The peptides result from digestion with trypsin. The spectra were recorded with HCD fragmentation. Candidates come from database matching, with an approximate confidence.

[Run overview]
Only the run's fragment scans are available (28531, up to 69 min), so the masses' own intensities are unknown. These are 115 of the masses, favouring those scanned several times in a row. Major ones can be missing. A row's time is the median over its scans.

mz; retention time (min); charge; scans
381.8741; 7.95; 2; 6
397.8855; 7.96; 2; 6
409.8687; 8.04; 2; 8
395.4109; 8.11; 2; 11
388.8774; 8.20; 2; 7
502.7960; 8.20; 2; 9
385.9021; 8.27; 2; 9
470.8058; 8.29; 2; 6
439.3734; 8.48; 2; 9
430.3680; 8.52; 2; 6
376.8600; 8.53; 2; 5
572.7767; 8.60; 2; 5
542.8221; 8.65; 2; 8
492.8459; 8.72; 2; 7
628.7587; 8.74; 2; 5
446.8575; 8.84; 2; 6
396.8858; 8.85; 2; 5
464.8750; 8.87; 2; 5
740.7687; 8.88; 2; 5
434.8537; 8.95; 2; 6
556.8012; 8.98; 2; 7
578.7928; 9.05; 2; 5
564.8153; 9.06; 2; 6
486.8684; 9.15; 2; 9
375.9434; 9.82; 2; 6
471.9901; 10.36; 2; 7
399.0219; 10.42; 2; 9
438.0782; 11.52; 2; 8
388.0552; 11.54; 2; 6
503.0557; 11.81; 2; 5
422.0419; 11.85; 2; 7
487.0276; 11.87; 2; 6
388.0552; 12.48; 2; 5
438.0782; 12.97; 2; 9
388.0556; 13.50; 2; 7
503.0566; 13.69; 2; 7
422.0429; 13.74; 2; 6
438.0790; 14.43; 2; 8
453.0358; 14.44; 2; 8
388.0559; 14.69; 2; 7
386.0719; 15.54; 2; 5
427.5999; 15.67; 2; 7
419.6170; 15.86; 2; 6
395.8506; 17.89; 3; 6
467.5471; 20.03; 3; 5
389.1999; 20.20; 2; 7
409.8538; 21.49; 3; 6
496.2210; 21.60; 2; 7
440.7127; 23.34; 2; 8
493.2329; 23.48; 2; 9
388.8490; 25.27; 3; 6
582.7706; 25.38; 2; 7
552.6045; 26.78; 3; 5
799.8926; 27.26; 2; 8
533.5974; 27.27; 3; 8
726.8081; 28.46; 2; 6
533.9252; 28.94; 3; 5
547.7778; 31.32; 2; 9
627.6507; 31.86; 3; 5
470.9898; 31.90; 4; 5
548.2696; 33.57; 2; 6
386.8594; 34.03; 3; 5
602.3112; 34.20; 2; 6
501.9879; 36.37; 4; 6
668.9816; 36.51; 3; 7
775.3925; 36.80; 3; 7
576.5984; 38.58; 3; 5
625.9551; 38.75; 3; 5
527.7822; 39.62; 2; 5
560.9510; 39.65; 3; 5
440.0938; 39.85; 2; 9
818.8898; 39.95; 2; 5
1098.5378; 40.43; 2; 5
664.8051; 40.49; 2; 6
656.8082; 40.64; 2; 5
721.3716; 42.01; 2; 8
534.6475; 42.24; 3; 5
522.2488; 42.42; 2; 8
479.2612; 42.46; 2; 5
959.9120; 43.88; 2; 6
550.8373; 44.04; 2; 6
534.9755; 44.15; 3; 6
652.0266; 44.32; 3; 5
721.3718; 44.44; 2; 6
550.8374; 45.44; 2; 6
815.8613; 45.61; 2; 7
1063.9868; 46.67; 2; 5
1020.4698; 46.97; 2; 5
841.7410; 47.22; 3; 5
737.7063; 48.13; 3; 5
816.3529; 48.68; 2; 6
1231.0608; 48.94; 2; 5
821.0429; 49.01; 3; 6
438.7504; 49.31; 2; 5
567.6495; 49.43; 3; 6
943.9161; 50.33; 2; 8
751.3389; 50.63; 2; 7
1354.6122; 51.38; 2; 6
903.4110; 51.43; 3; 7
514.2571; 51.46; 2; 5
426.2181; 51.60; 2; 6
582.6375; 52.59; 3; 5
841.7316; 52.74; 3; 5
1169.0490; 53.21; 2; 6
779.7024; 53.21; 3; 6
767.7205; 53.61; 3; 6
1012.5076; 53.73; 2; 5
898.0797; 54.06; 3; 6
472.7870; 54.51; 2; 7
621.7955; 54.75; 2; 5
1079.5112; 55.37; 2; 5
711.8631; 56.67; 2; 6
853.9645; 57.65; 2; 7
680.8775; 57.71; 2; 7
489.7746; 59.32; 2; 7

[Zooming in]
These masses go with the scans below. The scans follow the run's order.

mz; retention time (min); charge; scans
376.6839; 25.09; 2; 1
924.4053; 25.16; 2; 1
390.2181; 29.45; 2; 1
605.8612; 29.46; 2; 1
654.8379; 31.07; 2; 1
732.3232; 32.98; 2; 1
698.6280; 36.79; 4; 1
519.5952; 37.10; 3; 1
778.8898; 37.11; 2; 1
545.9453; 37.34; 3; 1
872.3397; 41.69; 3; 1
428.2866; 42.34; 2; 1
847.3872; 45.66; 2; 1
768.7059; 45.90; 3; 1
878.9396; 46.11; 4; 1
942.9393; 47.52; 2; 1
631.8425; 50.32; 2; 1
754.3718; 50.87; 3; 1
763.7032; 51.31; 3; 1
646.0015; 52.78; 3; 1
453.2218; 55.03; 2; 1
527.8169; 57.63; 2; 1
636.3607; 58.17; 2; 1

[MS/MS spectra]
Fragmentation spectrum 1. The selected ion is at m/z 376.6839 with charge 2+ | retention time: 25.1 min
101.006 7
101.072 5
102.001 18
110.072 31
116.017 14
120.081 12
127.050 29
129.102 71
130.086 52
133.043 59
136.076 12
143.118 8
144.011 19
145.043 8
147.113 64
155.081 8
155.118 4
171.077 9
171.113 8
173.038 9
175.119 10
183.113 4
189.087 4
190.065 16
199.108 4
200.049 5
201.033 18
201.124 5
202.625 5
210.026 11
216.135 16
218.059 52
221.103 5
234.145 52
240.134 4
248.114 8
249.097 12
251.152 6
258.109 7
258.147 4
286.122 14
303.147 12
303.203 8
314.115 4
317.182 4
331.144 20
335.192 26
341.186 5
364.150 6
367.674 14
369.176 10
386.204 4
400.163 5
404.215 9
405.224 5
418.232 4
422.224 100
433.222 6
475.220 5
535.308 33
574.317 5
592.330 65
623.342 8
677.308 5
Putative peptide: C(+57.02)GISTSK [very high, 99%]
Fragment annotation:
101.006 7 unassigned
101.072 5 unassigned
102.001 18 unassigned
110.072 31 unassigned
116.017 14 unassigned
120.081 12 unassigned
127.050 29 unassigned
129.102 71 y1-H2O
130.086 52 y1-NH3
133.043 59 a1
136.076 12 unassigned
143.118 8 internal GI-CO
144.011 19 unassigned
145.043 8 unassigned
147.113 64 y1
155.081 8 unassigned
155.118 4 unassigned
171.077 9 internal ST-H2O
171.113 8 internal GI
173.038 9 unassigned
175.119 10 unassigned
183.113 4 internal IS-H2O
189.087 4 internal ST
190.065 16 a2
199.108 4 unassigned
200.049 5 b2-H2O
201.033 18 unassigned
201.124 5 internal IS
202.625 5 unassigned
210.026 11 unassigned
216.135 16 y2-H2O
218.059 52 b2
221.103 5 unassigned
234.145 52 y2
240.134 4 internal GIS-H2O
248.114 8 unassigned
249.097 12 unassigned
251.152 6 unassigned
258.109 7 unassigned
258.147 4 internal GIS
286.122 14 unassigned
303.147 12 a3
303.203 8 unassigned
314.115 4 unassigned
317.182 4 y3-H2O
331.144 20 b3
335.192 26 y3
341.186 5 unassigned
364.150 6 unassigned
367.674 14 precursor-H2O(2+)
369.176 10 unassigned
386.204 4 unassigned
400.163 5 b4-H2O
404.215 9 y4-H2O
405.224 5 unassigned
418.232 4 unassigned
422.224 100 y4
433.222 6 unassigned
475.220 5 unassigned
535.308 33 y5
574.317 5 y6-H2O
592.330 65 y6
623.342 8 unassigned
677.308 5 unassigned

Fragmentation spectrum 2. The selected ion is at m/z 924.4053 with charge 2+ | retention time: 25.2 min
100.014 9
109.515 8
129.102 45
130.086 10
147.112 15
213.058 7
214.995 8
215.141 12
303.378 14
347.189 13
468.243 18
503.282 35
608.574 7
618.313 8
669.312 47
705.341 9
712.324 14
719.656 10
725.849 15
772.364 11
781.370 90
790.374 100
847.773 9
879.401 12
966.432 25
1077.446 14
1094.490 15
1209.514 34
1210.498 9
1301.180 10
Putative peptide: none found

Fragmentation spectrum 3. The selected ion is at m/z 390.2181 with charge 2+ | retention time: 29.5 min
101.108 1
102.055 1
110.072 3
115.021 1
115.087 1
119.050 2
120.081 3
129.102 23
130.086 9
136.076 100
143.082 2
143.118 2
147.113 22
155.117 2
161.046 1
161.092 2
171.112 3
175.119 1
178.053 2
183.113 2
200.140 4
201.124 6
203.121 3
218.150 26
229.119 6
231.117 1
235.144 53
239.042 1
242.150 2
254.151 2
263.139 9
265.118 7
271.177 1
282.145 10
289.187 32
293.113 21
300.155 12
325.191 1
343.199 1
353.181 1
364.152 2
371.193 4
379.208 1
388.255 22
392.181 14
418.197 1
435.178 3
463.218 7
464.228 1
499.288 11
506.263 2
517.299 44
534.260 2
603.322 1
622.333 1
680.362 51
Putative peptide: VYEVAAK [very high, 99%]
Fragment annotation:
101.108 1 imm K
102.055 1 imm E
110.072 3 unassigned
115.021 1 unassigned
115.087 1 internal AA-CO
119.050 2 unassigned
120.081 3 unassigned
129.102 23 y1-H2O
130.086 9 y1-NH3
136.076 100 imm Y
143.082 2 internal AA
143.118 2 internal VA-CO
147.113 22 y1
155.117 2 unassigned
161.046 1 unassigned
161.092 2 unassigned
171.112 3 internal VA
175.119 1 unassigned
178.053 2 unassigned
183.113 2 unassigned
200.140 4 y2-H2O
201.124 6 y2-NH3
203.121 3 unassigned
218.150 26 y2
229.119 6 internal EV
231.117 1 unassigned
235.144 53 a2
239.042 1 unassigned
242.150 2 internal VAA
254.151 2 unassigned
263.139 9 b2
265.118 7 internal YE-CO
271.177 1 y3-H2O
282.145 10 internal EVA-H2O
289.187 32 y3
293.113 21 internal YE
300.155 12 internal EVA
325.191 1 unassigned
343.199 1 unassigned
353.181 1 unassigned
364.152 2 unassigned
371.193 4 internal EVAA
379.208 1 unassigned
388.255 22 y4
392.181 14 b3
418.197 1 unassigned
435.178 3 unassigned
463.218 7 internal YEVA
464.228 1 unassigned
499.288 11 y5-H2O
506.263 2 unassigned
517.299 44 y5
534.260 2 unassigned
603.322 1 unassigned
622.333 1 unassigned
680.362 51 y6

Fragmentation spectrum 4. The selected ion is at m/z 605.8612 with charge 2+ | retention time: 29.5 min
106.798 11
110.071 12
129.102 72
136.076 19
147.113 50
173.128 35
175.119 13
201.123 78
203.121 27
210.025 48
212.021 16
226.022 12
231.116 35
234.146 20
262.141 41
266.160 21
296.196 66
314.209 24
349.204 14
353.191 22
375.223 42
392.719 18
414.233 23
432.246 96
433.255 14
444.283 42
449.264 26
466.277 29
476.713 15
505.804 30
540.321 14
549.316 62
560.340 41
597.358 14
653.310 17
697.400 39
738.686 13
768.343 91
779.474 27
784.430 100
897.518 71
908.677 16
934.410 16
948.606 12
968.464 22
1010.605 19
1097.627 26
Putative peptide: ISILSHKPTSK [very high, 99%]
Fragment annotation:
106.798 11 unassigned
110.071 12 imm H
129.102 72 y1-H2O
136.076 19 unassigned
147.113 50 y1
173.128 35 a2
175.119 13 unassigned
201.123 78 b2
203.121 27 unassigned
210.025 48 unassigned
212.021 16 unassigned
226.022 12 unassigned
231.116 35 unassigned
234.146 20 y2
262.141 41 unassigned
266.160 21 internal HK
296.196 66 b3-H2O
314.209 24 b3
349.204 14 y6(2+)
353.191 22 internal SHK
375.223 42 unassigned
392.719 18 y7(2+)
414.233 23 y4-H2O
432.246 96 y4
433.255 14 unassigned
444.283 42 unassigned
449.264 26 y8(2+)
466.277 29 internal LSHK
476.713 15 unassigned
505.804 30 y9(2+)
540.321 14 y10-H2O(2+)
549.316 62 y10(2+)
560.340 41 y5
597.358 14 precursor-NH3(2+)
653.310 17 unassigned
697.400 39 y6
738.686 13 unassigned
768.343 91 unassigned
779.474 27 b7
784.430 100 y7
897.518 71 y8
908.677 16 unassigned
934.410 16 unassigned
948.606 12 unassigned
968.464 22 unassigned
1010.605 19 y9
1097.627 26 y10

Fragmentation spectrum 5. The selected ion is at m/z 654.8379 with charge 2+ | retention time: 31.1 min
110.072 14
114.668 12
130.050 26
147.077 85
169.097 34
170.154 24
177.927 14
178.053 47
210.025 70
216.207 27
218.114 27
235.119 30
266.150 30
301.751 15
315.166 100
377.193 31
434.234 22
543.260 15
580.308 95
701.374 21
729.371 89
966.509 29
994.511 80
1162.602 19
Putative peptide: PHAAPSPAPPAPAQ [high, 90%]
Fragment annotation:
110.072 14 imm H
114.668 12 unassigned
130.050 26 y1-NH3
147.077 85 y1
169.097 34 internal AP
170.154 24 unassigned
177.927 14 unassigned
178.053 47 unassigned
210.025 70 unassigned
216.207 27 unassigned
218.114 27 y2
235.119 30 b2
266.150 30 internal PAP
301.751 15 unassigned
315.166 100 y3
377.193 31 b4
434.234 22 unassigned
543.260 15 unassigned
580.308 95 y6
701.374 21 a8
729.371 89 b8
966.509 29 unassigned
994.511 80 b11
1162.602 19 b13

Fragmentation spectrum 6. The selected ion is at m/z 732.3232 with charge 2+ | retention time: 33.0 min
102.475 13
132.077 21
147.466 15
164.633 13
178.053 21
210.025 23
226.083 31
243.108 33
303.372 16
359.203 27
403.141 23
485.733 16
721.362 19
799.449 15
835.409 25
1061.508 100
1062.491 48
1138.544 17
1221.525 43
Putative peptide: NQC(+57.02)PENASGFPSR [high, 90%]
Fragment annotation:
102.475 13 unassigned
132.077 21 unassigned
147.466 15 unassigned
164.633 13 unassigned
178.053 21 unassigned
210.025 23 unassigned
226.083 31 b2-NH3
243.108 33 b2
303.372 16 unassigned
359.203 27 y3
403.141 23 b3
485.733 16 unassigned
721.362 19 y7
799.449 15 unassigned
835.409 25 y8
1061.508 100 y10
1062.491 48 unassigned
1138.544 17 unassigned
1221.525 43 y11

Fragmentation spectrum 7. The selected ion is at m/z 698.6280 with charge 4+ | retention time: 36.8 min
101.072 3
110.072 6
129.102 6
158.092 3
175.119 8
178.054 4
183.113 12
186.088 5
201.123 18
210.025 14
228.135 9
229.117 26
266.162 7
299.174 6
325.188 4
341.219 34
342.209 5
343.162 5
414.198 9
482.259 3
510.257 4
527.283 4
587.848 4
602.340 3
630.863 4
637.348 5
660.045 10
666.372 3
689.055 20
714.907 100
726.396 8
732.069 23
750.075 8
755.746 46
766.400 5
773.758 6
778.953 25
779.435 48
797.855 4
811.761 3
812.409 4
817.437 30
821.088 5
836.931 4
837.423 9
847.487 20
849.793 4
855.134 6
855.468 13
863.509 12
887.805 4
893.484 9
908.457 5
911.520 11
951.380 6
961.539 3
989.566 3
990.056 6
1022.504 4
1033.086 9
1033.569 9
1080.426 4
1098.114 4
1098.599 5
Putative peptide: LDLNAAESGVQHKPASPGRPLAAPPAAR [very high, 99%]
Fragment annotation:
101.072 3 imm Q
110.072 6 imm H
129.102 6 unassigned
158.092 3 y1-NH3
175.119 8 y1
178.054 4 unassigned
183.113 12 unassigned
186.088 5 internal NA
201.123 18 a2
210.025 14 unassigned
228.135 9 internal LN
229.117 26 b2
266.162 7 internal HK
299.174 6 internal LNA
325.188 4 unassigned
341.219 34 unassigned
342.209 5 b3
343.162 5 internal DLN
414.198 9 internal DLNA
482.259 3 unassigned
510.257 4 b5-NH3
527.283 4 b5
587.848 4 unassigned
602.340 3 unassigned
630.863 4 y13(2+)
637.348 5 unassigned
660.045 10 y20(3+)
666.372 3 y14(2+)
689.055 20 y21(3+)
714.907 100 y15(2+)
726.396 8 unassigned
732.069 23 y22(3+)
750.075 8 unassigned
755.746 46 y23(3+)
766.400 5 b15(2+)
773.758 6 unassigned
778.953 25 y16(2+)
779.435 48 y24(3+)
797.855 4 unassigned
811.761 3 unassigned
812.409 4 unassigned
817.437 30 y25(3+)
821.088 5 unassigned
836.931 4 unassigned
837.423 9 unassigned
847.487 20 y17(2+)
849.793 4 unassigned
855.134 6 y26(3+)
855.468 13 y26(3+) 13C
863.509 12 y9
887.805 4 unassigned
893.484 9 y27(3+)
908.457 5 unassigned
911.520 11 y18(2+)
951.380 6 unassigned
961.539 3 unassigned
989.566 3 y20(2+)
990.056 6 unassigned
1022.504 4 unassigned
1033.086 9 y21(2+)
1033.569 9 unassigned
1080.426 4 unassigned
1098.114 4 unassigned
1098.599 5 unassigned

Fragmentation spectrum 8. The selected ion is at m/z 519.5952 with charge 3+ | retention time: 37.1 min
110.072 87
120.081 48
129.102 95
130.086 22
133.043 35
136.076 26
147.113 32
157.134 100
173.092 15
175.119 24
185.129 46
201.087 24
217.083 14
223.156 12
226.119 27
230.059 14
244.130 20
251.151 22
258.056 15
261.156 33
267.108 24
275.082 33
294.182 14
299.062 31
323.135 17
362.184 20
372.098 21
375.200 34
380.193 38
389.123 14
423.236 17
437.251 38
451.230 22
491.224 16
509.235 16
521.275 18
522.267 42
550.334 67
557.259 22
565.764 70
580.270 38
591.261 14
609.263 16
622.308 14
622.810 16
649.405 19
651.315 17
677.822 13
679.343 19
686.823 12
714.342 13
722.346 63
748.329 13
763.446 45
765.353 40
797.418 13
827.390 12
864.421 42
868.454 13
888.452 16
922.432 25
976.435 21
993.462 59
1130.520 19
Putative peptide: LAELHEVNEFNNK [very high, 99%]
Fragment annotation:
110.072 87 imm H
120.081 48 imm F
129.102 95 y1-H2O
130.086 22 y1-NH3
133.043 35 unassigned
136.076 26 unassigned
147.113 32 y1
157.134 100 a2
173.092 15 internal AE-CO
175.119 24 unassigned
185.129 46 b2
201.087 24 internal AE
217.083 14 unassigned
223.156 12 internal LH-CO
226.119 27 unassigned
230.059 14 unassigned
244.130 20 y2-NH3
251.151 22 internal LH
258.056 15 unassigned
261.156 33 y2
267.108 24 internal HE
275.082 33 unassigned
294.182 14 unassigned
299.062 31 unassigned
323.135 17 unassigned
362.184 20 internal ELH-H2O
372.098 21 unassigned
375.200 34 y3
380.193 38 internal ELH
389.123 14 unassigned
423.236 17 unassigned
437.251 38 unassigned
451.230 22 internal AELH
491.224 16 unassigned
509.235 16 internal ELHE
521.275 18 unassigned
522.267 42 y4
550.334 67 unassigned
557.259 22 unassigned
565.764 70 y9(2+)
580.270 38 unassigned
591.261 14 unassigned
609.263 16 unassigned
622.308 14 y10(2+)
622.810 16 y10(2+) 13C
649.405 19 unassigned
651.315 17 y5
677.822 13 y11-H2O(2+)
679.343 19 unassigned
686.823 12 y11(2+)
714.342 13 unassigned
722.346 63 y12(2+)
748.329 13 y6-NH3
763.446 45 unassigned
765.353 40 y6
797.418 13 unassigned
827.390 12 unassigned
864.421 42 y7
868.454 13 unassigned
888.452 16 b8-H2O
922.432 25 unassigned
976.435 21 y8-NH3
993.462 59 y8
1130.520 19 y9

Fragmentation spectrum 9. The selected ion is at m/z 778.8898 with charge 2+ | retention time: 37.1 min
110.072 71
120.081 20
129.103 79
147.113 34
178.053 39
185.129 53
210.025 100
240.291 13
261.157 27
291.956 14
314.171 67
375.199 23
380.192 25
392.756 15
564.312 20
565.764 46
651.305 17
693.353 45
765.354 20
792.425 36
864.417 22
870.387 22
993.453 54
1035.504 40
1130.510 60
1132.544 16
The same neutral mass as scan 8, at another charge and at about the same time. Shared peaks include scan 8's y2, y3, y5, y6, y7, y8, y9 and y9(2+).
Putative peptide: LAELHEVNEFNNK [very high, 99%]
Fragment annotation:
110.072 71 imm H
120.081 20 imm F
129.103 79 y1-H2O
147.113 34 y1
178.053 39 unassigned
185.129 53 b2
210.025 100 unassigned
240.291 13 unassigned
261.157 27 y2
291.956 14 unassigned
314.171 67 b3
375.199 23 y3
380.192 25 internal ELH
392.756 15 unassigned
564.312 20 b5
565.764 46 y9(2+)
651.305 17 y5
693.353 45 b6
765.354 20 y6
792.425 36 b7
864.417 22 y7
870.387 22 unassigned
993.453 54 y8
1035.504 40 b9
1130.510 60 y9
1132.544 16 unassigned

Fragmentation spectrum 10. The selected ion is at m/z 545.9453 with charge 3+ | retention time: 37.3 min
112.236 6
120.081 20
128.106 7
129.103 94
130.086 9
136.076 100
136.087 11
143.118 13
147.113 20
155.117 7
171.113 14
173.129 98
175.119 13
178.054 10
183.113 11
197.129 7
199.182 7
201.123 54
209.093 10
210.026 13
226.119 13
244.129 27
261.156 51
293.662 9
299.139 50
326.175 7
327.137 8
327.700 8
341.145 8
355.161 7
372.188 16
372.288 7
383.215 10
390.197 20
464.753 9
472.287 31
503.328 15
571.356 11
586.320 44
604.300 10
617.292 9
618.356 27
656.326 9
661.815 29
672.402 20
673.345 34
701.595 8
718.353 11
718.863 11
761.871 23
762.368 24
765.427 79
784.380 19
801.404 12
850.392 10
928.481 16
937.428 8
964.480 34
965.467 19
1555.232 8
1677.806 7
Putative peptide: LSLDDKYQSPVENK [very high, 99%]
Fragment annotation:
112.236 6 unassigned
120.081 20 unassigned
128.106 7 unassigned
129.103 94 y1-H2O
130.086 9 y1-NH3
136.076 100 imm Y
136.087 11 unassigned
143.118 13 unassigned
147.113 20 y1
155.117 7 unassigned
171.113 14 unassigned
173.129 98 a2
175.119 13 unassigned
178.054 10 unassigned
183.113 11 b2-H2O
197.129 7 internal PV
199.182 7 unassigned
201.123 54 b2
209.093 10 unassigned
210.026 13 unassigned
226.119 13 unassigned
244.129 27 y2-NH3
261.156 51 y2
293.662 9 y5(2+)
299.139 50 unassigned
326.175 7 unassigned
327.137 8 unassigned
327.700 8 unassigned
341.145 8 unassigned
355.161 7 unassigned
372.188 16 y3-H2O
372.288 7 unassigned
383.215 10 unassigned
390.197 20 y3
464.753 9 unassigned
472.287 31 unassigned
503.328 15 unassigned
571.356 11 unassigned
586.320 44 y5
604.300 10 y10(2+)
617.292 9 unassigned
618.356 27 unassigned
656.326 9 y6-NH3
661.815 29 y11(2+)
672.402 20 unassigned
673.345 34 y6
701.595 8 unassigned
718.353 11 y12(2+)
718.863 11 unassigned
761.871 23 y13(2+)
762.368 24 y13(2+) 13C
765.427 79 unassigned
784.380 19 y7-NH3
801.404 12 y7
850.392 10 unassigned
928.481 16 unassigned
937.428 8 unassigned
964.480 34 y8
965.467 19 unassigned
1555.232 8 unassigned
1677.806 7 unassigned

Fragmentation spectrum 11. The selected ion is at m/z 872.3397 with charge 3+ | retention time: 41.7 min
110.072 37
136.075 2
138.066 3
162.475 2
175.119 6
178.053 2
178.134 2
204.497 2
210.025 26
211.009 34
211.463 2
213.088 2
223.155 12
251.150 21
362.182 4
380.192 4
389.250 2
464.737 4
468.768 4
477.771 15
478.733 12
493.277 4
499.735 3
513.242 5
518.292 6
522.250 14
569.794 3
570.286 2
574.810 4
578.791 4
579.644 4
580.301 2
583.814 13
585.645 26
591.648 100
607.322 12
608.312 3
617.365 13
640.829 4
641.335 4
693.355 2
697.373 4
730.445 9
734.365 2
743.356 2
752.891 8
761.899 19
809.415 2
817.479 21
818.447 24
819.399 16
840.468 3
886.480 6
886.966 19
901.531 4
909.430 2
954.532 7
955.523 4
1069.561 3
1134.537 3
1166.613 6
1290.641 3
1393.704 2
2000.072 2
Putative peptide: none found

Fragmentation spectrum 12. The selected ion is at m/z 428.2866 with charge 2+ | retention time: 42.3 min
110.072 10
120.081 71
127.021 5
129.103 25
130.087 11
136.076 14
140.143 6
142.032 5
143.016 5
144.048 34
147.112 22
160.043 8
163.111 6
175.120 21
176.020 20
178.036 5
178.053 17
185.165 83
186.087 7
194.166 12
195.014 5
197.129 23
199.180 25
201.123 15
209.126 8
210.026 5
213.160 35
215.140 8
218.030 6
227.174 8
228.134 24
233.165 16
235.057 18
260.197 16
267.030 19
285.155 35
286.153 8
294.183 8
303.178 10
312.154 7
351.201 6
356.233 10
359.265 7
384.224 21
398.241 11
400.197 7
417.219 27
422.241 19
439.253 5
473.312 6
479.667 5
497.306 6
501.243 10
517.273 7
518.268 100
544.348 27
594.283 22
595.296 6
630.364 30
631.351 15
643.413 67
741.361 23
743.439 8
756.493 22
Putative peptide: VLVANVLK [very high, 99%]
Fragment annotation:
110.072 10 unassigned
120.081 71 unassigned
127.021 5 unassigned
129.103 25 y1-H2O
130.087 11 y1-NH3
136.076 14 unassigned
140.143 6 unassigned
142.032 5 unassigned
143.016 5 unassigned
144.048 34 unassigned
147.112 22 y1
160.043 8 unassigned
163.111 6 unassigned
175.120 21 unassigned
176.020 20 unassigned
178.036 5 unassigned
178.053 17 unassigned
185.165 83 a2
186.087 7 unassigned
194.166 12 unassigned
195.014 5 unassigned
197.129 23 unassigned
199.180 25 unassigned
201.123 15 unassigned
209.126 8 unassigned
210.026 5 unassigned
213.160 35 b2
215.140 8 unassigned
218.030 6 unassigned
227.174 8 unassigned
228.134 24 unassigned
233.165 16 unassigned
235.057 18 unassigned
260.197 16 y2
267.030 19 unassigned
285.155 35 internal VAN
286.153 8 unassigned
294.183 8 unassigned
303.178 10 unassigned
312.154 7 unassigned
351.201 6 unassigned
356.233 10 unassigned
359.265 7 y3
384.224 21 internal VANV
398.241 11 internal LVAN
400.197 7 unassigned
417.219 27 unassigned
422.241 19 unassigned
439.253 5 unassigned
473.312 6 y4
479.667 5 unassigned
497.306 6 b5
501.243 10 unassigned
517.273 7 unassigned
518.268 100 unassigned
544.348 27 y5
594.283 22 unassigned
595.296 6 unassigned
630.364 30 unassigned
631.351 15 unassigned
643.413 67 y6
741.361 23 unassigned
743.439 8 unassigned
756.493 22 y7

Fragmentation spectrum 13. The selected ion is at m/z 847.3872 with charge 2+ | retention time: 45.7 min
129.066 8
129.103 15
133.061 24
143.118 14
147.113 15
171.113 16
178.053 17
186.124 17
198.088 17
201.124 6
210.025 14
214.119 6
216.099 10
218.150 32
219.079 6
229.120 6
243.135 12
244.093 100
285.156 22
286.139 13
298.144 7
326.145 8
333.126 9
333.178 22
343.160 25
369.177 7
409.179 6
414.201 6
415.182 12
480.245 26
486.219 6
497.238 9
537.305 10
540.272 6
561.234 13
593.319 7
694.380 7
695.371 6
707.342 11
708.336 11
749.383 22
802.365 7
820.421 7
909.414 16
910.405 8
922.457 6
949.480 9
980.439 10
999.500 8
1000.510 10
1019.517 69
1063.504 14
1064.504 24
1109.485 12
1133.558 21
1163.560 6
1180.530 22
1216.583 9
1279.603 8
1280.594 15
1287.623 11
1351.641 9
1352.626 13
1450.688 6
Putative peptide: GDLEVAEAC(+57.02)PDGSFVK [high, 90%]
Fragment annotation:
129.066 8 unassigned
129.103 15 y1-H2O
133.061 24 unassigned
143.118 14 unassigned
147.113 15 y1
171.113 16 unassigned
178.053 17 unassigned
186.124 17 unassigned
198.088 17 unassigned
201.124 6 unassigned
210.025 14 unassigned
214.119 6 unassigned
216.099 10 unassigned
218.150 32 unassigned
219.079 6 unassigned
229.120 6 unassigned
243.135 12 unassigned
244.093 100 unassigned
285.156 22 unassigned
286.139 13 b3
298.144 7 unassigned
326.145 8 unassigned
333.126 9 unassigned
333.178 22 unassigned
343.160 25 unassigned
369.177 7 unassigned
409.179 6 unassigned
414.201 6 unassigned
415.182 12 b4
480.245 26 unassigned
486.219 6 unassigned
497.238 9 unassigned
537.305 10 y5
540.272 6 unassigned
561.234 13 unassigned
593.319 7 unassigned
694.380 7 unassigned
695.371 6 unassigned
707.342 11 unassigned
708.336 11 unassigned
749.383 22 y7
802.365 7 unassigned
820.421 7 unassigned
909.414 16 y8
910.405 8 unassigned
922.457 6 unassigned
949.480 9 unassigned
980.439 10 unassigned
999.500 8 unassigned
1000.510 10 unassigned
1019.517 69 unassigned
1063.504 14 unassigned
1064.504 24 unassigned
1109.485 12 y10
1133.558 21 unassigned
1163.560 6 unassigned
1180.530 22 y11
1216.583 9 unassigned
1279.603 8 y12
1280.594 15 unassigned
1287.623 11 unassigned
1351.641 9 unassigned
1352.626 13 unassigned
1450.688 6 unassigned

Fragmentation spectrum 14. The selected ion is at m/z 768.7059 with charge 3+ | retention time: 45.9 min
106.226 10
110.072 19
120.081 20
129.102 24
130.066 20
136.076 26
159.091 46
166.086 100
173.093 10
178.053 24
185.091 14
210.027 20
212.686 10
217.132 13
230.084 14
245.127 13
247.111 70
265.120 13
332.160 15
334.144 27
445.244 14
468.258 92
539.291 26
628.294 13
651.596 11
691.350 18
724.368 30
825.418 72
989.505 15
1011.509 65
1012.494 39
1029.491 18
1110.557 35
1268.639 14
Putative peptide: VM(+15.99)SPFLSNGSSAVWTNAAPSHK [high, 90%]
Fragment annotation:
106.226 10 unassigned
110.072 19 imm H
120.081 20 imm F
129.102 24 y1-H2O
130.066 20 unassigned
136.076 26 unassigned
159.091 46 imm W
166.086 100 unassigned
173.093 10 unassigned
178.053 24 unassigned
185.091 14 internal SP
210.027 20 unassigned
212.686 10 unassigned
217.132 13 internal PF-CO
230.084 14 unassigned
245.127 13 internal PF
247.111 70 b2
265.120 13 unassigned
332.160 15 internal SPF
334.144 27 b3
445.244 14 internal SPFL
468.258 92 y4
539.291 26 y5
628.294 13 unassigned
651.596 11 unassigned
691.350 18 b6
724.368 30 y7
825.418 72 y8
989.505 15 unassigned
1011.509 65 y9
1012.494 39 unassigned
1029.491 18 y20(2+)
1110.557 35 y10
1268.639 14 y12

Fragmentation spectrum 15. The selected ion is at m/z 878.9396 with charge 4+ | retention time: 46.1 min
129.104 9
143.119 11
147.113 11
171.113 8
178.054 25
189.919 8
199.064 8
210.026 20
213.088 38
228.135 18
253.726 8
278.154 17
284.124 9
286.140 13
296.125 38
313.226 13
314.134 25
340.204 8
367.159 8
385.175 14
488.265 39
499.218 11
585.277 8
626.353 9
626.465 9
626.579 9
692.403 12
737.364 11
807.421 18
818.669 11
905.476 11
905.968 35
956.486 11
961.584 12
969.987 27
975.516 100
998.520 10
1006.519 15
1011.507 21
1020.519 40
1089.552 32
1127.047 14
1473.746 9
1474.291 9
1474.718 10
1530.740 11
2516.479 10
Putative peptide: VAGLGLDKKPLNQSADSDETPDTANPADTSLLMK [high, 90%]
Fragment annotation:
129.104 9 y1-H2O
143.119 11 a2
147.113 11 y1
171.113 8 b2
178.054 25 unassigned
189.919 8 unassigned
199.064 8 unassigned
210.026 20 unassigned
213.088 38 internal PD
228.135 18 b3
253.726 8 unassigned
278.154 17 y2
284.124 9 internal PAD
286.140 13 internal GLD
296.125 38 internal TPD-H2O
313.226 13 unassigned
314.134 25 internal TPD
340.204 8 unassigned
367.159 8 unassigned
385.175 14 internal PDTA
488.265 39 y9(2+)
499.218 11 internal PDTAN
585.277 8 unassigned
626.353 9 b7
626.465 9 unassigned
626.579 9 unassigned
692.403 12 y6
737.364 11 y14(2+)
807.421 18 y7
818.669 11 unassigned
905.476 11 b18(2+)
905.968 35 unassigned
956.486 11 unassigned
961.584 12 b10-H2O
969.987 27 b19(2+)
975.516 100 y9
998.520 10 unassigned
1006.519 15 unassigned
1011.507 21 b20-H2O(2+)
1020.519 40 b20(2+)
1089.552 32 y10
1127.047 14 unassigned
1473.746 9 y14
1474.291 9 unassigned
1474.718 10 unassigned
1530.740 11 unassigned
2516.479 10 unassigned

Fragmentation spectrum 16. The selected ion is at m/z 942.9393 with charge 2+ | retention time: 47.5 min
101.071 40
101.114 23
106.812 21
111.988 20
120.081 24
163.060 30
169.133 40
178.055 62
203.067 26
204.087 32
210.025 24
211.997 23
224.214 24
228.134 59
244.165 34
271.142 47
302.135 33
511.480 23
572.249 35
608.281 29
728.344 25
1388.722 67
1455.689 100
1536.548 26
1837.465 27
Putative peptide: SDVQPVEEAEEAVEEPK [moderate, 70%]; or something else [very low, 30%]
Fragment annotation:
101.071 40 imm Q
101.114 23 unassigned
106.812 21 unassigned
111.988 20 unassigned
120.081 24 unassigned
163.060 30 unassigned
169.133 40 unassigned
178.055 62 unassigned
203.067 26 b2
204.087 32 unassigned
210.025 24 unassigned
211.997 23 unassigned
224.214 24 unassigned
228.134 59 unassigned
244.165 34 y2
271.142 47 unassigned
302.135 33 b3
511.480 23 unassigned
572.249 35 unassigned
608.281 29 unassigned
728.344 25 y13(2+)
1388.722 67 unassigned
1455.689 100 y13
1536.548 26 unassigned
1837.465 27 unassigned

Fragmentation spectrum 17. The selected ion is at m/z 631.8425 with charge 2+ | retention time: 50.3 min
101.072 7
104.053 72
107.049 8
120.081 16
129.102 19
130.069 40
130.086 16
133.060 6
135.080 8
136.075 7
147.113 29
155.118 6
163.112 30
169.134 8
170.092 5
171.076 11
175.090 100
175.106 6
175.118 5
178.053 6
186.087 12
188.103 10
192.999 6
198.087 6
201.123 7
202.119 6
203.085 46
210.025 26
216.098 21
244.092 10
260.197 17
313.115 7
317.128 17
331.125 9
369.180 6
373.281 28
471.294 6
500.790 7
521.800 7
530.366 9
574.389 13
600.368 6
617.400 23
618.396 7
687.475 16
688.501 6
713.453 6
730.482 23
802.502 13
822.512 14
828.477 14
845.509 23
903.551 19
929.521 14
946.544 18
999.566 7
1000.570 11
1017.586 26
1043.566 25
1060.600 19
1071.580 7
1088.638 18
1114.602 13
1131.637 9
Putative peptide: MANTDLSR(+0.98)LLK [high, 90%]
Fragment annotation:
101.072 7 unassigned
104.053 72 imm M
107.049 8 unassigned
120.081 16 unassigned
129.102 19 y1-H2O
130.069 40 unassigned
130.086 16 y1-NH3
133.060 6 unassigned
135.080 8 unassigned
136.075 7 unassigned
147.113 29 y1
155.118 6 unassigned
163.112 30 unassigned
169.134 8 unassigned
170.092 5 unassigned
171.076 11 unassigned
175.090 100 a2
175.106 6 unassigned
175.118 5 unassigned
178.053 6 unassigned
186.087 12 internal AN
188.103 10 internal NT-CO
192.999 6 unassigned
198.087 6 internal NT-H2O
201.123 7 internal LS
202.119 6 unassigned
203.085 46 b2
210.025 26 unassigned
216.098 21 internal NT
244.092 10 unassigned
260.197 17 y2
313.115 7 internal NTD-H2O
317.128 17 b3
331.125 9 internal NTD
369.180 6 unassigned
373.281 28 y3
471.294 6 internal LSR(+0.98)L
500.790 7 unassigned
521.800 7 y9-H2O(2+)
530.366 9 y4
574.389 13 unassigned
600.368 6 y5-NH3
617.400 23 y5
618.396 7 unassigned
687.475 16 unassigned
688.501 6 unassigned
713.453 6 y6-NH3
730.482 23 y6
802.502 13 unassigned
822.512 14 unassigned
828.477 14 y7-NH3
845.509 23 y7
903.551 19 unassigned
929.521 14 unassigned
946.544 18 unassigned
999.566 7 unassigned
1000.570 11 unassigned
1017.586 26 unassigned
1043.566 25 y9-NH3
1060.600 19 y9
1071.580 7 unassigned
1088.638 18 unassigned
1114.602 13 y10-NH3
1131.637 9 y10

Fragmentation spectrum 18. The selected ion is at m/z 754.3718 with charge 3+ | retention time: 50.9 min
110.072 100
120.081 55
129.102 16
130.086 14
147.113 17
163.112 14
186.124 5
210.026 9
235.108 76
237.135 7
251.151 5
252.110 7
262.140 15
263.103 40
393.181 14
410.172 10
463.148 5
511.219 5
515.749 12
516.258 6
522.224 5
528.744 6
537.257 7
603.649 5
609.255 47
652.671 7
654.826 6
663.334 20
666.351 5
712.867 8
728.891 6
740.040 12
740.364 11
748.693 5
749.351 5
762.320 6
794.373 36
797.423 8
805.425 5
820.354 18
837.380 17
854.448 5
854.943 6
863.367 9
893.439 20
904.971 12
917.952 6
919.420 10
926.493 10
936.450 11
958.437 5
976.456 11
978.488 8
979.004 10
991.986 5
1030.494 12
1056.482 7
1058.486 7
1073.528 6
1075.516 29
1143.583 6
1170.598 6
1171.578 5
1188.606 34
Putative peptide: DFFTNHTLVLHVAR(+0.98)SEMDK [high, 90%]
Fragment annotation:
110.072 100 imm H
120.081 55 imm F
129.102 16 y1-H2O
130.086 14 y1-NH3
147.113 17 y1
163.112 14 unassigned
186.124 5 unassigned
210.026 9 unassigned
235.108 76 a2
237.135 7 internal HV
251.151 5 internal LH
252.110 7 internal NH
262.140 15 y2
263.103 40 b2
393.181 14 y3
410.172 10 b3
463.148 5 internal SEMD
511.219 5 b4
515.749 12 unassigned
516.258 6 unassigned
522.224 5 y4
528.744 6 y9-NH3(2+)
537.257 7 y9(2+)
603.649 5 unassigned
609.255 47 y5
652.671 7 unassigned
654.826 6 b11-NH3(2+)
663.334 20 b11(2+)
666.351 5 unassigned
712.867 8 b12(2+)
728.891 6 unassigned
740.040 12 unassigned
740.364 11 unassigned
748.693 5 precursor-NH3(3+)
749.351 5 unassigned
762.320 6 b6
794.373 36 unassigned
797.423 8 unassigned
805.425 5 unassigned
820.354 18 y7-NH3
837.380 17 y7
854.448 5 unassigned
854.943 6 unassigned
863.367 9 b7
893.439 20 unassigned
904.971 12 unassigned
917.952 6 y16-NH3(2+)
919.420 10 y8-NH3
926.493 10 unassigned
936.450 11 y8
958.437 5 b8-H2O
976.456 11 b8
978.488 8 unassigned
979.004 10 unassigned
991.986 5 b17-NH3(2+)
1030.494 12 unassigned
1056.482 7 y9-NH3
1058.486 7 b9-NH3
1073.528 6 unassigned
1075.516 29 b9
1143.583 6 unassigned
1170.598 6 b10-H2O
1171.578 5 b10-NH3
1188.606 34 b10

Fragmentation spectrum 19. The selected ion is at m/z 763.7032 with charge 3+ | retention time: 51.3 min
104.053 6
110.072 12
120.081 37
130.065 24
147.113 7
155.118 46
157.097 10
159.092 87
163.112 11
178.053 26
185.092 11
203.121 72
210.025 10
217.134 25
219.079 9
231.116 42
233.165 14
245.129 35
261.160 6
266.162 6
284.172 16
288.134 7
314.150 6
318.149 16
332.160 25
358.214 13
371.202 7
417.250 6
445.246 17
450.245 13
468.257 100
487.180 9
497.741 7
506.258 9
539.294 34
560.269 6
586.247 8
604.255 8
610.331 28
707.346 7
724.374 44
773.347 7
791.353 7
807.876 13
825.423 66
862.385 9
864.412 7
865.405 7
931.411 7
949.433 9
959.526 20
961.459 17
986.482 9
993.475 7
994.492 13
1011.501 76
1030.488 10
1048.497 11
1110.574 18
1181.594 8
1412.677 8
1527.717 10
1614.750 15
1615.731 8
Compared with scan 14, the neutral mass is about 15.01 Da lighter. Shared peaks include that scan's y4, y5, y7, y8, y9 and y10.
Putative peptide: VMSPFLSN(+0.98)GSSAVWTNAAPSHK [very high, 98%]
Fragment annotation:
104.053 6 imm M
110.072 12 imm H
120.081 37 imm F
130.065 24 unassigned
147.113 7 y1
155.118 46 unassigned
157.097 10 internal SP-CO
159.092 87 imm W
163.112 11 unassigned
178.053 26 unassigned
185.092 11 internal SP
203.121 72 a2
210.025 10 unassigned
217.134 25 internal PF-CO
219.079 9 internal MS
231.116 42 b2
233.165 14 internal FL-CO
245.129 35 internal PF
261.160 6 internal FL
266.162 6 y2-H2O
284.172 16 y2
288.134 7 internal WT
314.150 6 internal SPF-H2O
318.149 16 b3
332.160 25 internal SPF
358.214 13 internal PFL
371.202 7 y3
417.250 6 unassigned
445.246 17 internal SPFL
450.245 13 y4-H2O
468.257 100 y4
487.180 9 unassigned
497.741 7 y9-NH3(2+)
506.258 9 y9(2+)
539.294 34 y5
560.269 6 internal PFLSN(+0.98)
586.247 8 unassigned
604.255 8 unassigned
610.331 28 y6
707.346 7 y7-NH3
724.374 44 y7
773.347 7 unassigned
791.353 7 unassigned
807.876 13 y16(2+)
825.423 66 y8
862.385 9 unassigned
864.412 7 unassigned
865.405 7 unassigned
931.411 7 unassigned
949.433 9 unassigned
959.526 20 unassigned
961.459 17 unassigned
986.482 9 y19(2+)
993.475 7 unassigned
994.492 13 unassigned
1011.501 76 y9
1030.488 10 unassigned
1048.497 11 unassigned
1110.574 18 y10
1181.594 8 unassigned
1412.677 8 unassigned
1527.717 10 y15
1614.750 15 y16
1615.731 8 unassigned

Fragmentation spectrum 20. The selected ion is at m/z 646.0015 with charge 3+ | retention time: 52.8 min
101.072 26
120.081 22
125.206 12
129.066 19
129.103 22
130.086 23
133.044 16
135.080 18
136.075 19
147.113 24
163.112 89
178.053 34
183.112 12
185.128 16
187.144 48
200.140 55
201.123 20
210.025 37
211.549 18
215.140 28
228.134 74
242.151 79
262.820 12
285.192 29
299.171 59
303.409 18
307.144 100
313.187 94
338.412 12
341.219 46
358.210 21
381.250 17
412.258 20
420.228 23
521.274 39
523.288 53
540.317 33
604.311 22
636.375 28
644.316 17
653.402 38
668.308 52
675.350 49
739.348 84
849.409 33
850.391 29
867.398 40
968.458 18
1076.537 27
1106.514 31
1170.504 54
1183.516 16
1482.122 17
Putative peptide: AGIAINLIDSTQAM(+15.99)TIC(+57.02)K [very high, 99%]
Fragment annotation:
101.072 26 a2
120.081 22 unassigned
125.206 12 unassigned
129.066 19 b2
129.103 22 y1-H2O
130.086 23 y1-NH3
133.044 16 imm C(cam)
135.080 18 unassigned
136.075 19 unassigned
147.113 24 y1
163.112 89 unassigned
178.053 34 unassigned
183.112 12 unassigned
185.128 16 internal IA
187.144 48 internal TI-CO
200.140 55 internal IN-CO
201.123 20 unassigned
210.025 37 unassigned
211.549 18 unassigned
215.140 28 internal TI
228.134 74 internal IN
242.151 79 b3
262.820 12 unassigned
285.192 29 a4
299.171 59 internal AIN
303.409 18 unassigned
307.144 100 y2
313.187 94 b4
338.412 12 unassigned
341.219 46 internal INL
358.210 21 unassigned
381.250 17 unassigned
412.258 20 internal IAIN
420.228 23 y3
521.274 39 y4
523.288 53 b6-NH3
540.317 33 b6
604.311 22 y5-CH4SO
636.375 28 b7-NH3
644.316 17 unassigned
653.402 38 b7
668.308 52 y5
675.350 49 y6-CH4SO
739.348 84 y6
849.409 33 y7-H2O
850.391 29 y7-NH3
867.398 40 y7
968.458 18 y8
1076.537 27 unassigned
1106.514 31 y10-CH4SO
1170.504 54 y10
1183.516 16 unassigned
1482.122 17 unassigned

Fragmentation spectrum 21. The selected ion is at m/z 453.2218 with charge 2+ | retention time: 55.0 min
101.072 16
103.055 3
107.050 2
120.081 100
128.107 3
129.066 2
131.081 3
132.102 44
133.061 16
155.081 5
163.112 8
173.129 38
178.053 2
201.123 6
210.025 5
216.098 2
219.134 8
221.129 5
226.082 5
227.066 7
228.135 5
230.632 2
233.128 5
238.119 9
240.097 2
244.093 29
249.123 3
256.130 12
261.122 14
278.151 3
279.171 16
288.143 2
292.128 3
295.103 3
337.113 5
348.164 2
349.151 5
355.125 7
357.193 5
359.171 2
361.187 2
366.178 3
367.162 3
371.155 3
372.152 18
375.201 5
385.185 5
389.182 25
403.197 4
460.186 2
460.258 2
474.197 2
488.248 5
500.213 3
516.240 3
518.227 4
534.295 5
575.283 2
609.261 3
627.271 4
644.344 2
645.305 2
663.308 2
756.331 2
Putative peptide: DQQPGTFL [high, 90%]
Fragment annotation:
101.072 16 imm Q
103.055 3 unassigned
107.050 2 unassigned
120.081 100 imm F
128.107 3 unassigned
129.066 2 unassigned
131.081 3 unassigned
132.102 44 y1
133.061 16 unassigned
155.081 5 internal PG
163.112 8 unassigned
173.129 38 unassigned
178.053 2 unassigned
201.123 6 unassigned
210.025 5 unassigned
216.098 2 a2
219.134 8 unassigned
221.129 5 internal TF-CO
226.082 5 b2-H2O
227.066 7 b2-NH3
228.135 5 unassigned
230.632 2 unassigned
233.128 5 unassigned
238.119 9 internal PGT-H2O
240.097 2 unassigned
244.093 29 b2
249.123 3 internal TF
256.130 12 internal PGT
261.122 14 unassigned
278.151 3 unassigned
279.171 16 y2
288.143 2 unassigned
292.128 3 unassigned
295.103 3 unassigned
337.113 5 unassigned
348.164 2 unassigned
349.151 5 unassigned
355.125 7 b3-NH3
357.193 5 unassigned
359.171 2 unassigned
361.187 2 unassigned
366.178 3 unassigned
367.162 3 unassigned
371.155 3 unassigned
372.152 18 b3
375.201 5 unassigned
385.185 5 unassigned
389.182 25 unassigned
403.197 4 internal PGTF
460.186 2 unassigned
460.258 2 unassigned
474.197 2 unassigned
488.248 5 unassigned
500.213 3 unassigned
516.240 3 unassigned
518.227 4 unassigned
534.295 5 y5
575.283 2 unassigned
609.261 3 b6-H2O
627.271 4 b6
644.344 2 y6-H2O
645.305 2 unassigned
663.308 2 unassigned
756.331 2 b7-H2O

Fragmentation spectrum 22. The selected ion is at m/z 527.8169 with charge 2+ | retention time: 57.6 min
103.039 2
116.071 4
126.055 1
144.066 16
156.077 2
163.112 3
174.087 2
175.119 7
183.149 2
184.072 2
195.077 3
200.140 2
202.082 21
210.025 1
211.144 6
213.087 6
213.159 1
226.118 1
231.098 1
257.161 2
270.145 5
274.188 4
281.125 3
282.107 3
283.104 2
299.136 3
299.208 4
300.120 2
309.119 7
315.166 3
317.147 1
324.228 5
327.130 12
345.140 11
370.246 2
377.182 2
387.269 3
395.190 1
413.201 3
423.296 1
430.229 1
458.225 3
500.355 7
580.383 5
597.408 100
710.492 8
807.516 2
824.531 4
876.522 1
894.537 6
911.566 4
Putative peptide: (+42.01)-TSNIPLIVR [very high, 99%]
Fragment annotation:
103.039 2 unassigned
116.071 4 a1
126.055 1 unassigned
144.066 16 b1
156.077 2 unassigned
163.112 3 unassigned
174.087 2 internal SN-CO
175.119 7 y1
183.149 2 internal IP-CO
184.072 2 internal SN-H2O
195.077 3 unassigned
200.140 2 unassigned
202.082 21 internal SN
210.025 1 unassigned
211.144 6 internal IP
213.087 6 b2-H2O
213.159 1 internal IV
226.118 1 unassigned
231.098 1 b2
257.161 2 y2-NH3
270.145 5 unassigned
274.188 4 y2
281.125 3 unassigned
282.107 3 unassigned
283.104 2 unassigned
299.136 3 unassigned
299.208 4 y5(2+)
300.120 2 unassigned
309.119 7 unassigned
315.166 3 internal SNI
317.147 1 a3
324.228 5 internal IPL
327.130 12 b3-H2O
345.140 11 b3
370.246 2 y3-NH3
377.182 2 unassigned
387.269 3 y3
395.190 1 unassigned
413.201 3 unassigned
423.296 1 internal PLIV
430.229 1 a4
458.225 3 b4
500.355 7 y4
580.383 5 y5-NH3
597.408 100 y5
710.492 8 y6
807.516 2 y7-NH3
824.531 4 y7
876.522 1 unassigned
894.537 6 y8-NH3
911.566 4 y8

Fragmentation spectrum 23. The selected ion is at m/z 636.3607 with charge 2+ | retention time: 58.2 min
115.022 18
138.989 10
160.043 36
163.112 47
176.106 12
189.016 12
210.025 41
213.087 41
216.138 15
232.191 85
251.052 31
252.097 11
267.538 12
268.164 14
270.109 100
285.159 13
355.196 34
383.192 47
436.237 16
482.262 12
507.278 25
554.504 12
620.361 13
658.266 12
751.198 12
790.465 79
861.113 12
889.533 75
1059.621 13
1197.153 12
Putative peptide: DPGLVGLLASTTK [high, 90%]
Fragment annotation:
115.022 18 unassigned
138.989 10 unassigned
160.043 36 unassigned
163.112 47 unassigned
176.106 12 unassigned
189.016 12 unassigned
210.025 41 unassigned
213.087 41 b2
216.138 15 unassigned
232.191 85 unassigned
251.052 31 unassigned
252.097 11 b3-H2O
267.538 12 unassigned
268.164 14 internal PGL
270.109 100 b3
285.159 13 unassigned
355.196 34 a4
383.192 47 b4
436.237 16 y4
482.262 12 b5
507.278 25 y5
554.504 12 unassigned
620.361 13 y6
658.266 12 unassigned
751.198 12 unassigned
790.465 79 y8
861.113 12 unassigned
889.533 75 y9
1059.621 13 unassigned
1197.153 12 unassigned

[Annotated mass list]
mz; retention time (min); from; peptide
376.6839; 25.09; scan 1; C(+57.02)GISTSK
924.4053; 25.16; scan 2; unknown
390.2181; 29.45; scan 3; VYEVAAK
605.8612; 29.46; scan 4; ISILSHKPTSK
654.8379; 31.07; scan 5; PHAAPSPAPPAPAQ
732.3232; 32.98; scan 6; NQC(+57.02)PENASGFPSR
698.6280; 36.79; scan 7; LDLNAAESGVQHKPASPGRPLAAPPAAR
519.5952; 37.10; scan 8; LAELHEVNEFNNK
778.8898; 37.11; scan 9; LAELHEVNEFNNK
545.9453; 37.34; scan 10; LSLDDKYQSPVENK
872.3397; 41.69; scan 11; unknown
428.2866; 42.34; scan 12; VLVANVLK
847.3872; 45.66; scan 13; GDLEVAEAC(+57.02)PDGSFVK
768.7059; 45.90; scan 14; VM(+15.99)SPFLSNGSSAVWTNAAPSHK
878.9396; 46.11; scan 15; VAGLGLDKKPLNQSADSDETPDTANPADTSLLMK
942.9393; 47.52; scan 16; SDVQPVEEAEEAVEEPK (uncertain)
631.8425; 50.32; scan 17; MANTDLSR(+0.98)LLK
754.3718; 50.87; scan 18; DFFTNHTLVLHVAR(+0.98)SEMDK
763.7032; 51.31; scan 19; VMSPFLSN(+0.98)GSSAVWTNAAPSHK
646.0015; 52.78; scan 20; AGIAINLIDSTQAM(+15.99)TIC(+57.02)K
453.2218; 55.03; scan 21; DQQPGTFL
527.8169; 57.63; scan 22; (+42.01)-TSNIPLIVR
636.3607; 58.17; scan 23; DPGLVGLLASTTK